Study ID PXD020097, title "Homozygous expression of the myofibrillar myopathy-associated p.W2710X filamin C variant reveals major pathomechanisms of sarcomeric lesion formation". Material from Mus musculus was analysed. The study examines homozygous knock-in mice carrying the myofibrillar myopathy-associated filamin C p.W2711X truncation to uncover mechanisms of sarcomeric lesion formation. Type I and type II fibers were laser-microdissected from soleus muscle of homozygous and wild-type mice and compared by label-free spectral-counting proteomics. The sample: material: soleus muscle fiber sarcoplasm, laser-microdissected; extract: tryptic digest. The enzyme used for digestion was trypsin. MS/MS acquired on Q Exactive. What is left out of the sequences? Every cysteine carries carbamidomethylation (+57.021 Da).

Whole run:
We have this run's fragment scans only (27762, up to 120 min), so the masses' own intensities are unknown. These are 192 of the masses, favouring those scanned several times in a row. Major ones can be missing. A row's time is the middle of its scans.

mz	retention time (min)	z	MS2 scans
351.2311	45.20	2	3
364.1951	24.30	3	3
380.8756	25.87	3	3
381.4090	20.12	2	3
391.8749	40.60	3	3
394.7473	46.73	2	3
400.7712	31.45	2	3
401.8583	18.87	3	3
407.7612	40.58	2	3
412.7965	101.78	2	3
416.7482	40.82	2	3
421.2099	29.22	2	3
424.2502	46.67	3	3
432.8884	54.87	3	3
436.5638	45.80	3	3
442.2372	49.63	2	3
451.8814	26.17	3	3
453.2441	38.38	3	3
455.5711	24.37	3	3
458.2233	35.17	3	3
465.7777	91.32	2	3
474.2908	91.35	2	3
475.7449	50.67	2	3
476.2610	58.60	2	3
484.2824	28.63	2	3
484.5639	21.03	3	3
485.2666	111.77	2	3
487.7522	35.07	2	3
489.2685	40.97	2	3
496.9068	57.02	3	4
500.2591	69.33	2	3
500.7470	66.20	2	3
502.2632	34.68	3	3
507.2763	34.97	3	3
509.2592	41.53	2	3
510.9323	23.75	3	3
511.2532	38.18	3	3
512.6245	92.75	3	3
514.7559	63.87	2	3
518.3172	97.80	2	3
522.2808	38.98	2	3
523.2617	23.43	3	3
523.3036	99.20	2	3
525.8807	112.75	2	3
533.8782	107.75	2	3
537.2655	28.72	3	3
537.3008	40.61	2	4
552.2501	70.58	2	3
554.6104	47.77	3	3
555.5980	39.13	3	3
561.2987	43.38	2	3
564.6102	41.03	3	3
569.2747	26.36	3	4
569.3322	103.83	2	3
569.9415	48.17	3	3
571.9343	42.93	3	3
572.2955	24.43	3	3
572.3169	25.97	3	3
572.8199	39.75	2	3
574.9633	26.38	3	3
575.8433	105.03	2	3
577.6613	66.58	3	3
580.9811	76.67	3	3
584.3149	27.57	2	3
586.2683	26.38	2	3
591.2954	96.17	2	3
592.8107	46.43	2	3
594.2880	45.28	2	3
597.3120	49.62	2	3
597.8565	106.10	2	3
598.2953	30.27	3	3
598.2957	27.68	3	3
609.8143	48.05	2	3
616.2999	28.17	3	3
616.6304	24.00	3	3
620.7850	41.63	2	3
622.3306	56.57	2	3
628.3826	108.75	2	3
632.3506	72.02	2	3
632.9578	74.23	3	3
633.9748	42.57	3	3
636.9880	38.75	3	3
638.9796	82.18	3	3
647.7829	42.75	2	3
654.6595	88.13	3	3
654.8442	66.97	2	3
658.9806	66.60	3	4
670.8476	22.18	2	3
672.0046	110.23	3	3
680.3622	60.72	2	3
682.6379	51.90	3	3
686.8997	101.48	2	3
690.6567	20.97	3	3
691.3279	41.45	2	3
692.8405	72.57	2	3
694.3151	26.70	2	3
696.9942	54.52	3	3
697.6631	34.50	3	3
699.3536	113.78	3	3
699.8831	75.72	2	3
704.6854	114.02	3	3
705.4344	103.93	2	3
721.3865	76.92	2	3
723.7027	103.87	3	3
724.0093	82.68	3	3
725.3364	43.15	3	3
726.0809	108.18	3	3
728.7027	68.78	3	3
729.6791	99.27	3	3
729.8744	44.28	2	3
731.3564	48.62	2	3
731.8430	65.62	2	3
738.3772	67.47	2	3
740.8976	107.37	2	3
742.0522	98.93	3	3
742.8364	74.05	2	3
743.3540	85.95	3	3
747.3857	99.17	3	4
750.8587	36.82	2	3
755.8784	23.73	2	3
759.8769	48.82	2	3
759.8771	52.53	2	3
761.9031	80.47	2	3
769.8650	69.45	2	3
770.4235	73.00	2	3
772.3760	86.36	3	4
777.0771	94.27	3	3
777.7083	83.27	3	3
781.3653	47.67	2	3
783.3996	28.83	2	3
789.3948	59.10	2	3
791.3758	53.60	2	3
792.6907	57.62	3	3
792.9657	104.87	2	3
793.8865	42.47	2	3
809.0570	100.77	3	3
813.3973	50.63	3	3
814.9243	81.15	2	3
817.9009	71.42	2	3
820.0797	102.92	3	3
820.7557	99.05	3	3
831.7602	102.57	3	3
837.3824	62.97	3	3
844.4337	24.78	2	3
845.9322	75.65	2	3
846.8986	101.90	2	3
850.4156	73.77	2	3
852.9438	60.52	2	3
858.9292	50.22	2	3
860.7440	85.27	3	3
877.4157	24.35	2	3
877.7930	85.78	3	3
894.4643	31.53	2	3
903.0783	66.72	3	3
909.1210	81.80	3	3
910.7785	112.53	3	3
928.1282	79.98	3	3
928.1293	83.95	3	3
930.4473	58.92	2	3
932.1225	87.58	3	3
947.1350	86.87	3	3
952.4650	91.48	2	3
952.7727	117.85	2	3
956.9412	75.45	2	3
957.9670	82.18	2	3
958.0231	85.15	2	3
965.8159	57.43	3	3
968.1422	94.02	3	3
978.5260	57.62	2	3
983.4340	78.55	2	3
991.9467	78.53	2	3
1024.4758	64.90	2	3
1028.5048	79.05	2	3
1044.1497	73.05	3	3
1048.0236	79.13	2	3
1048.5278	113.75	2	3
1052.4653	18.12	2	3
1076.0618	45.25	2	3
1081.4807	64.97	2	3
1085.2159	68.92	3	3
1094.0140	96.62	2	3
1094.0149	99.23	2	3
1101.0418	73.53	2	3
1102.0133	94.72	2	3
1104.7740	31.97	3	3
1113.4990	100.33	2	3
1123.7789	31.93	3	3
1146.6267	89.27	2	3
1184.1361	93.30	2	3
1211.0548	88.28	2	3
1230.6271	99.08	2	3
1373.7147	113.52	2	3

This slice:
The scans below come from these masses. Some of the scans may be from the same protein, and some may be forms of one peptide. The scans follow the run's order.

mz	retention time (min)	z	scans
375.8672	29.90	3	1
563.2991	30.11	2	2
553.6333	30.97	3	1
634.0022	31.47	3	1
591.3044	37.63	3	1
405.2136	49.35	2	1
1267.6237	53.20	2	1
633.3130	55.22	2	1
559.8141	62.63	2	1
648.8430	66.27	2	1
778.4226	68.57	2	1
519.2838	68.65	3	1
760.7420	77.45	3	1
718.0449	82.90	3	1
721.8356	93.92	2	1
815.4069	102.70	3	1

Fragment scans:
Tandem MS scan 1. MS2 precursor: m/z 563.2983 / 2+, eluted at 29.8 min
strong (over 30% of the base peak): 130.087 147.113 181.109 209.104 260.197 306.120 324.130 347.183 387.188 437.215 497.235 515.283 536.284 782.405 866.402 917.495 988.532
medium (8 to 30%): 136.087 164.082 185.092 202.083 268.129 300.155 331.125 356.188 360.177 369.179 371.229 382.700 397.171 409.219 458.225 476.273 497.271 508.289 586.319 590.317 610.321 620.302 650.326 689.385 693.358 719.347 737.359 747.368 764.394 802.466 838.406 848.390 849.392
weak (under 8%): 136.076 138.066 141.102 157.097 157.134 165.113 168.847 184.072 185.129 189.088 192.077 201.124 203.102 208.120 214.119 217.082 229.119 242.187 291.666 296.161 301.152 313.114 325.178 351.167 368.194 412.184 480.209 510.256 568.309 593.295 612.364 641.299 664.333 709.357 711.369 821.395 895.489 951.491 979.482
Marked peaks:
147.113: y1 +K
260.197: y2 +L
476.273: y4 +SE
590.317: y5 +N
689.385: y6 +V
802.466: y7 +L
917.495: y8 +D
988.532: y9 +A
209.104: b2 +HA
324.130: b3 +D
437.215: b4 +L
536.284: b5 +V
650.326: b6 +N
737.359: b7 +S
369.179: b7 2+
866.402: b8 +E
979.482: b9 +L
130.087: y1-NH3
242.187: y2-H2O
371.229: y3-H2O
306.120: b3-H2O
719.347: b7-H2O
360.177: b7-H2O 2+
848.390: b8-H2O
181.109: a2
409.219: a4
508.289: a5
838.406: a8
951.491: a9
184.072: internal-NS-H2O
189.088: internal-SE-CO
201.124: internal-DL-CO
202.083: internal-NS
214.119: internal-VN
217.082: internal-SE
229.119: internal-DL
300.155: internal-ADL
301.152: internal-VNS
313.114: internal-NSE-H2O
331.125: internal-NSE
849.392: b8-H2O 13C
ID: HADLVNSELK (confidence 99%)

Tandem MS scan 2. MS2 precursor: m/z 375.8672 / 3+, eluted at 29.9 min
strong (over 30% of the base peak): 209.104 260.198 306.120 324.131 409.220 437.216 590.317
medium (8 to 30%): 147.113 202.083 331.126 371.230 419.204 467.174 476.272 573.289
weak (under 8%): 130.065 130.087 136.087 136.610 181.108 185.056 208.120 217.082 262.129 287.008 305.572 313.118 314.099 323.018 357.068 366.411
The same neutral mass as scan 1, in a different charge state and at about the same time. Shared peaks include scan 1's b2, b3, b4, y1, y2, y4 and y5.
Marked peaks:
147.113: y1 +K
260.198: y2 +L
476.272: y4 +SE
590.317: y5 +N
209.104: b2 +HA
324.131: b3 +D
437.216: b4 +L
130.087: y1-NH3
371.230: y3-H2O
573.289: y5-NH3
306.120: b3-H2O
419.204: b4-H2O
181.108: a2
409.220: a4
202.083: internal-NS
217.082: internal-SE
313.118: internal-NSE-H2O
331.126: internal-NSE
ID: HADLVNSELK (confidence 99%)

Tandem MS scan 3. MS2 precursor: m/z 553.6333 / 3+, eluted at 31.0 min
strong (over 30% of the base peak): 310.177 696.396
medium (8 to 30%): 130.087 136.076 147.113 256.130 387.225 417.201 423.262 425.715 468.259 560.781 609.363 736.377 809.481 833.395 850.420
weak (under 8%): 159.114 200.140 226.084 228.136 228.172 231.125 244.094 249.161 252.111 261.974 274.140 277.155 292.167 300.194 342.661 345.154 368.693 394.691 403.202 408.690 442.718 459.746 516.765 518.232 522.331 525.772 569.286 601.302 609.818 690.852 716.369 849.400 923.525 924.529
Marked peaks:
147.113: y1 +K
310.177: y2 +Y
423.262: y3 +L
522.331: y4 +V
609.363: y5 +S
696.396: y6 +S
809.481: y7 +I
923.525: y8 +N
716.369: y12 2+
228.172: b2 +VK
736.377: b6
368.693: b6 2+
850.420: b7 +N
425.715: b7 2+
525.772: b9 2+ +IS
569.286: b10 2+ +S
130.087: y1-NH3
292.167: y2-H2O
833.395: b7-NH3
417.201: b7-NH3 2+
516.765: b9-H2O 2+
560.781: b10-NH3 2+
609.818: b11-H2O 2+
200.140: internal-NI-CO
226.084: internal-EN-H2O
228.136: internal-NI
244.094: internal-EN
249.161: internal-LY-CO
252.111: internal-HN
256.130: internal-SSV-H2O
274.140: internal-SSV
277.155: internal-LY
300.194: internal-SVL
387.225: internal-ISSV
136.076: Y immonium
924.529: y8 13C
ID: VKHNQENISSVLYK (confidence 99%)

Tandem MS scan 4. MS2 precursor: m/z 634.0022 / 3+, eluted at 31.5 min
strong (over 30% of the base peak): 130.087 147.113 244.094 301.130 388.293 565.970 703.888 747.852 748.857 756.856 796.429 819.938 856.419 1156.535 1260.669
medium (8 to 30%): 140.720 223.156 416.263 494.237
Marked peaks:
147.113: y1 +K
388.293: y3 +IK
703.888: y12 2+
244.094: b2 +EN
494.237: b4 +LH
756.856: b13 2+
130.087: y1-NH3
747.852: b13-H2O 2+
301.130: internal-HY
ID: ENLHYTTVADRPDIKK (confidence 90%)

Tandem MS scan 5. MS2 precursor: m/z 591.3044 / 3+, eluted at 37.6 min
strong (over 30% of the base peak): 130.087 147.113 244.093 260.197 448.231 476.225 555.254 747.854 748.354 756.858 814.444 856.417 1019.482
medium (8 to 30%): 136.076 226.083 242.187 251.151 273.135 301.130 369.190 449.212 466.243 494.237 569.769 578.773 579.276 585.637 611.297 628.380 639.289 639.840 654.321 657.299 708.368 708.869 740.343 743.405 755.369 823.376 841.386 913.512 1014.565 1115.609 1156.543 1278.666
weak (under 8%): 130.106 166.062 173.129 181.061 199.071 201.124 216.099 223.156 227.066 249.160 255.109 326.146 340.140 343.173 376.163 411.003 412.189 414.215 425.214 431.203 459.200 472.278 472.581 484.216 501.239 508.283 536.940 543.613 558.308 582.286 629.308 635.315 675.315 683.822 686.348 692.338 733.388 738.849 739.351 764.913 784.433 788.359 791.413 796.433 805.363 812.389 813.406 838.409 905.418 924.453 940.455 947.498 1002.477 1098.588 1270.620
Compared with scan 4, this peptide measures about 128.09 Da lighter. The peaks in common include scan 4's b2, b4, b13 2+ and y1. Shifted by that mass, divided by the ion's charge: scan 4's y3 to 260.197 (y2 here), y12 2+ to 639.840 (y11 2+ here).
Marked peaks:
147.113: y1 +K
260.197: y2 +I
472.278: y4 +PD
628.380: y5 +R
743.405: y6 +D
814.444: y7 +A
913.512: y8 +V
1014.565: y9 +T
1115.609: y10 +T
558.308: y10 2+
1278.666: y11 +Y
639.840: y11 2+
708.368: y12 2+ +H
472.581: y12 3+
764.913: y13 2+ +L
244.093: b2 +EN
494.237: b4 +LH
657.299: b5 +Y
756.858: b13 2+
813.406: b14 2+ +I
130.087: y1-NH3
242.187: y2-H2O
796.433: y7-H2O
1098.588: y10-NH3
226.083: b2-H2O
227.066: b2-NH3
476.225: b4-H2O
639.289: b5-H2O
740.343: b6-H2O
841.386: b7-H2O
940.455: b8-H2O
747.854: b13-H2O 2+
748.354: b13-NH3 2+
216.099: a2
466.243: a4
629.308: a5
173.129: internal-TV-CO
201.124: internal-TV
223.156: internal-LH-CO
251.151: internal-LH
273.135: internal-HY-CO
301.130: internal-HY
343.173: internal-ADR
369.190: internal-DRP
414.215: internal-LHY
484.216: internal-DRPD
136.076: Y immonium
708.869: y12 2+ 13C
ID: ENLHYTTVADRPDIK (confidence 99%)

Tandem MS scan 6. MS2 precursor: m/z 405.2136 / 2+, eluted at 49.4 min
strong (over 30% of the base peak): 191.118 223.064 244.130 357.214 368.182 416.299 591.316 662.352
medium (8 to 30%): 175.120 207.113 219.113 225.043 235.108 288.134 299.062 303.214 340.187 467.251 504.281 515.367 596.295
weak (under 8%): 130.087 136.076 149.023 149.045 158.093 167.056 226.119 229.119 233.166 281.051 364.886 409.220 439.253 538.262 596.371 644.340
Marked peaks:
244.130: y2 +N(-17.03)K
357.214: y3 +I
504.281: y4 +F
591.316: y5 +S
662.352: y6 +A
219.113: b2 +FA
130.087: y1-NH3
226.119: y2-H2O
340.187: y3-NH3
644.340: y6-H2O
288.134: b3-H2O
191.118: a2
207.113: internal-SF-CO
235.108: internal-SF
ID: FASFIN(-17.03)K (confidence 75%)

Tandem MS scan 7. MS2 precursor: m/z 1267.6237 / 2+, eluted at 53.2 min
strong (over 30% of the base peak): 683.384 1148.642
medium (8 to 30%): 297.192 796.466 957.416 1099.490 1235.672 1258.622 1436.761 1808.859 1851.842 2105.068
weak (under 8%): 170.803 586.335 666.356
Marked peaks:
586.335: y6
683.384: y7 +P
796.466: y8 +L
1148.642: y12
1235.672: y13 +S
1808.859: y18
2105.068: y21 +PAK
1099.490: b11
1851.842: b19
666.356: y7-NH3
1258.622: precursor-H2O 2+
297.192: internal-PAK
ID: EAGTAPAKEEDEASPPSALPPGLGSR (confidence 90%)

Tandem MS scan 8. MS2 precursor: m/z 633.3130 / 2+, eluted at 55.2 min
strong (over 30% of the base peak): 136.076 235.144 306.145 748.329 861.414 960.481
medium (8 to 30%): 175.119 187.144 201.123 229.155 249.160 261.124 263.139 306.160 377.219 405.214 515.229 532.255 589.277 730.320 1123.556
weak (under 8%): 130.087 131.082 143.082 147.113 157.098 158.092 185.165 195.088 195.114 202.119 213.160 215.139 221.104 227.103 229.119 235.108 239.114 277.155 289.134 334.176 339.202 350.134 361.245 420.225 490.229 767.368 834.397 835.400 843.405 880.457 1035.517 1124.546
Marked peaks:
175.119: y1 +R
306.160: y2 +M
532.255: y4 +PE
748.329: y6 +DT
861.414: y7 +L
1123.556: y9 +YV
143.082: b2 +AA
306.145: b3 +Y
405.214: b4 +V
158.092: y1-NH3
289.134: y2-NH3
515.229: y4-NH3
730.320: y6-H2O
843.405: y7-H2O
589.277: y10-NH3 2+
377.219: a4
185.165: internal-VL-CO
201.123: internal-LD-CO
213.160: internal-VL
227.103: internal-PE
229.119: internal-LD
235.108: internal-AY
235.144: internal-YV-CO
263.139: internal-YV
334.176: internal-AYV
136.076: Y immonium
ID: AAYVLDTPEMR (confidence 99%)

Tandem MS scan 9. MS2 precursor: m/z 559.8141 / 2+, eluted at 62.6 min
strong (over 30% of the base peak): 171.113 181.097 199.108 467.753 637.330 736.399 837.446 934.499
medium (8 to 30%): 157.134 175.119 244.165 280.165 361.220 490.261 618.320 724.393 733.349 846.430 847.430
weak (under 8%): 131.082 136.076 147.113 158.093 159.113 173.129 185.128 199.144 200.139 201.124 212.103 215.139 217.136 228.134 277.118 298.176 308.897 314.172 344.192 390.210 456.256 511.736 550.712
Marked peaks:
175.119: y1 +R
361.220: y3 +SV
490.261: y4 +E
637.330: y5 +F
736.399: y6 +V
837.446: y7 +T
934.499: y8 +P
467.753: y8 2+
185.128: b2 +AL
158.093: y1-NH3
344.192: y3-NH3
157.134: a2
171.113: internal-PT-CO
173.129: internal-TV-CO
181.097: internal-PT-H2O
199.108: internal-PT
201.124: internal-TV
277.118: internal-FE
280.165: internal-PTV-H2O
298.176: internal-PTV
ID: ALPTVFESVR (confidence 99%)

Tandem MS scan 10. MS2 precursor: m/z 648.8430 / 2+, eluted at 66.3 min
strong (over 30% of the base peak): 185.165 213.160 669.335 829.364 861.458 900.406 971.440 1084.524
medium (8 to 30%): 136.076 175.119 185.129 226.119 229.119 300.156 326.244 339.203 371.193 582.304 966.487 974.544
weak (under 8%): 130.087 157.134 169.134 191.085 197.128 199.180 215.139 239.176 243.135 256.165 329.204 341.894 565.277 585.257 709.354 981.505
Marked peaks:
175.119: y1 +R
582.304: y4 +PYF
669.335: y5 +S
829.364: y6 +C
900.406: y7 +A
971.440: y8 +A
1084.524: y9 +L
213.160: b2 +LV
326.244: b3 +L
565.277: y4-NH3
185.165: a2
157.134: internal-LA-CO
185.129: internal-LA
256.165: internal-LAA
136.076: Y immonium
ID: LVLAACSPYFR (confidence 99%)

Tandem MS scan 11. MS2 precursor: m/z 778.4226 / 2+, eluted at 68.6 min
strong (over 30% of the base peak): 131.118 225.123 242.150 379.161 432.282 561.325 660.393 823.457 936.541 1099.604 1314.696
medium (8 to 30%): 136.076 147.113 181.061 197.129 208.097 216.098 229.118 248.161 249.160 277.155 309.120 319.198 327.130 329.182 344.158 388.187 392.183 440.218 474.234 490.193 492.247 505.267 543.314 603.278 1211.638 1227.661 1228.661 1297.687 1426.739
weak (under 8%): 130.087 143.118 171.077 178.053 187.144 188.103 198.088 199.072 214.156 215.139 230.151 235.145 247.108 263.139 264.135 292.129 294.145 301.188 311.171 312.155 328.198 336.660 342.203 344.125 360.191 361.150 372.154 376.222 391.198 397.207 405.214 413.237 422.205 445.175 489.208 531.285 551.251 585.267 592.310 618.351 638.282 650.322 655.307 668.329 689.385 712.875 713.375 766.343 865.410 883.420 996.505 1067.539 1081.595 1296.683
Marked peaks:
147.113: y1 +K
248.161: y2 +T
319.198: y3 +A
432.282: y4 +L
561.325: y5 +E
660.393: y6 +V
823.457: y7 +Y
936.541: y8 +L
1099.604: y9 +Y
1227.661: y10 +Q
1314.696: y11 +S
242.150: b2 +LQ
329.182: b3 +S
130.087: y1-NH3
230.151: y2-H2O
543.314: y5-H2O
1081.595: y9-H2O
1296.683: y11-H2O
712.875: y12-H2O 2+
225.123: b2-NH3
311.171: b3-H2O
312.155: b3-NH3
440.218: b4-NH3
603.278: b5-NH3
214.156: a2
301.188: a3
188.103: internal-QS-CO
198.088: internal-QS-H2O
216.098: internal-QS
229.118: internal-VE
235.145: internal-YV-CO
249.160: internal-YL-CO
263.139: internal-YV
264.135: internal-QY-CO
277.155: internal-YL
292.129: internal-QY
342.203: internal-VEL
344.158: internal-QSQ
361.150: internal-SQY-H2O
376.222: internal-LYV
379.161: internal-SQY
392.183: internal-YVE
405.214: internal-QYL
413.237: internal-VELA
492.247: internal-SQYL
505.267: internal-LYVE
136.076: Y immonium
713.375: y12-H2O 2+ 13C
ID: LQSQYLYVELATK (confidence 99%)

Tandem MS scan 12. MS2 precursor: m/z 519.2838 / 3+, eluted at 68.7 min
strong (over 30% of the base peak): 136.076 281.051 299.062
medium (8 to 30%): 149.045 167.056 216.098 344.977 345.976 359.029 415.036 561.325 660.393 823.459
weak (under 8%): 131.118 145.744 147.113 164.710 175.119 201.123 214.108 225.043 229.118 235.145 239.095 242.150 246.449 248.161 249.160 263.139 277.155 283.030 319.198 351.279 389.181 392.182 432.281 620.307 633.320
Same neutral mass as scan 11, in a different charge state and at about the same time. The peaks in common include scan 11's b2, y1, y2, y3, y4, y5, y6 and y7.
Marked peaks:
147.113: y1 +K
248.161: y2 +T
319.198: y3 +A
432.281: y4 +L
561.325: y5 +E
660.393: y6 +V
823.459: y7 +Y
242.150: b2 +LQ
620.307: b5 +SQY
392.182: internal-YVE
136.076: Y immonium
ID: LQSQYLYVELATK (confidence 99%)

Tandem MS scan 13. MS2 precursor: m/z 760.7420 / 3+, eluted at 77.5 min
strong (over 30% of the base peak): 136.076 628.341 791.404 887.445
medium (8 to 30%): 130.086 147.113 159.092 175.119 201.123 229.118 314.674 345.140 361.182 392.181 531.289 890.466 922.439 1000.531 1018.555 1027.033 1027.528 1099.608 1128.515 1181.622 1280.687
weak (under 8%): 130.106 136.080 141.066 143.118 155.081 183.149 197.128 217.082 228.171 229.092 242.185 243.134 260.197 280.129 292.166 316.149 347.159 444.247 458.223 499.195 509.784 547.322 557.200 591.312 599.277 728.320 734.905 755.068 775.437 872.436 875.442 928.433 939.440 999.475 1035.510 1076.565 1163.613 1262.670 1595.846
Marked peaks:
147.113: y1 +K
260.197: y2 +L
547.322: y4 +TW
775.437: y6 +DL
890.466: y7 +D
1018.555: y8 +K
509.784: y8 2+
1181.622: y9 +Y
591.312: y9 2+
1280.687: y10 +V
1595.846: y13 +SDI
1027.033: y17 2+
1076.565: y18 2+ +V
228.171: b2 +KV
444.247: b4 +TD
887.445: b8
1000.531: b9 +I
1099.608: b10 +V
1262.670: b11 +Y
130.086: y1-NH3
242.185: y2-H2O
1163.613: y9-H2O
755.068: precursor-NH3 3+
201.123: internal-VT
217.082: internal-TD
229.118: internal-DI
292.166: internal-YK
316.149: internal-VTD
345.140: internal-TDQ
458.223: internal-TDQI
136.076: Y immonium
159.092: W immonium
1027.528: y17 2+ 13C
ID: KVTDQISDIVYKDDLTWLK (confidence 99%)

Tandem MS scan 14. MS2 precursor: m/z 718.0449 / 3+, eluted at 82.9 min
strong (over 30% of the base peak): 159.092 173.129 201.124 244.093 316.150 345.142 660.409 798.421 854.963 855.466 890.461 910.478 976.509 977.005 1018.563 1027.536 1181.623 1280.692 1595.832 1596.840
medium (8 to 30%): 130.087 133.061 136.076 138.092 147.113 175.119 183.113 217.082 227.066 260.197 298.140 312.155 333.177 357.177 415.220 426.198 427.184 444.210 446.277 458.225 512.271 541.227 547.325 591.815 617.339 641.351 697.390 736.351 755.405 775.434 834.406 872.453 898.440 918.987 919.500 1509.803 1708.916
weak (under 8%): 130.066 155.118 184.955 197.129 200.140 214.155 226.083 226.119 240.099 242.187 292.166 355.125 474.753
Against scan 13, this peptide measures about 128.09 Da lighter. Shared peaks include that scan's y2, y4, y6, y7, y8, y9, y10 and y13. Shifted by that mass: that scan's b4 to 316.150 (b3 here).
Marked peaks:
147.113: y1 +K
260.197: y2 +L
446.277: y3 +W
547.325: y4 +T
660.409: y5 +L
775.434: y6 +D
890.461: y7 +D
1018.563: y8 +K
1181.623: y9 +Y
1280.692: y10 +V
697.390: y11 2+ +I
1595.832: y13 +SD
798.421: y13 2+
1708.916: y14 +I
854.963: y14 2+
918.987: y15 2+ +Q
976.509: y16 2+ +D
201.124: b2 +VT
316.150: b3 +D
444.210: b4 +Q
130.087: y1-NH3
242.187: y2-H2O
910.478: y15-NH3 2+
183.113: b2-H2O
298.140: b3-H2O
426.198: b4-H2O
427.184: b4-NH3
173.129: a2
217.082: internal-TD
244.093: internal-DQ
292.166: internal-YK
345.142: internal-TDQ
357.177: internal-DQI
415.220: internal-SDIV
458.225: internal-TDQI
136.076: Y immonium
159.092: W immonium
855.466: y14 2+ 13C
977.005: y16 2+ 13C
1596.840: y13 13C
ID: VTDQISDIVYKDDLTWLK (confidence 99%)

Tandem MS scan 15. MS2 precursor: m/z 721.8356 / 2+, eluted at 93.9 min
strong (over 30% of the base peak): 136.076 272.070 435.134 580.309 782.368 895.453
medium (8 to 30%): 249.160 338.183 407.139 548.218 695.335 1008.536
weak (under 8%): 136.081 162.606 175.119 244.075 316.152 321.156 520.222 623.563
Marked peaks:
175.119: y1 +R
338.183: y2 +Y
580.309: y4 +LE
695.335: y5 +D
782.368: y6 +S
895.453: y7 +L
1008.536: y8 +I
272.070: b2 +CQ(-17.03)
435.134: b3 +Y
548.218: b4 +I
321.156: y2-NH3
244.075: a2
407.139: a3
520.222: a4
316.152: internal-LSD
136.076: Y immonium
ID: CQ(-17.03)YILSDLEYR (confidence 75%)

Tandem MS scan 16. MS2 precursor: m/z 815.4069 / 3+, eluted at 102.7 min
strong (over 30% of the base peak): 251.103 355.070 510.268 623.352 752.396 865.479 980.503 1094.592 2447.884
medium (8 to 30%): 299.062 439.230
Marked peaks:
439.230: y3 +TYR
510.268: y4 +A
623.352: y5 +I
752.396: y6 +E
865.479: y7 +I
980.503: y8 +D
ID: QYQEVMNCKLGLDIEIATYR (confidence 90%)

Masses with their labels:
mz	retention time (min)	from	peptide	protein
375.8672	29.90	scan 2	HADLVNSELK	Neb
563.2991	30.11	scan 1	HADLVNSELK	Neb
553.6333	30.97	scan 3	VKHNQENISSVLYK	Neb
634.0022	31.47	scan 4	ENLHYTTVADRPDIKK	Neb
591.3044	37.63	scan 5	ENLHYTTVADRPDIK	Neb
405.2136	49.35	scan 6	FASFIN(-17.03)K (uncertain)	Krt82 (or a close relative), a contaminant, if the peptide is right
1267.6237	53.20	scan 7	EAGTAPAKEEDEASPPSALPPGLGSR	Mybpc1
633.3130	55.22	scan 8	AAYVLDTPEMR	Neb
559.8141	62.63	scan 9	ALPTVFESVR	Klhl40
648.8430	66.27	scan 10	LVLAACSPYFR	Klhl40
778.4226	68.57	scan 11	LQSQYLYVELATK	Neb
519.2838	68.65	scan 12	LQSQYLYVELATK	Neb
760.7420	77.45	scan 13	KVTDQISDIVYKDDLTWLK	Neb
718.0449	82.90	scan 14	VTDQISDIVYKDDLTWLK	Neb
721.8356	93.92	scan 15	CQ(-17.03)YILSDLEYR (uncertain)	Neb, if the peptide is right
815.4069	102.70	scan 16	QYQEVMNCKLGLDIEIATYR	Krt82 (or a close relative), a contaminant

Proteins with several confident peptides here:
- Scans 1, 2, 3, 4, 5, 8, 11, 12, 13 and 14: 8 peptides of Nebulin (Neb, A0A571BF58). These scans cover residues 5209-5218, 5558-5576, 5914-5926, 6491-6506, 7149-7162 and 7266-7276 of its 7523 residues. Scan 15 may belong here too.
- Scans 9 and 10: 2 peptides of Kelch-like protein 40 (Klhl40, Q9D783). These scans cover residues 49-59 and 216-225 of its 621 residues.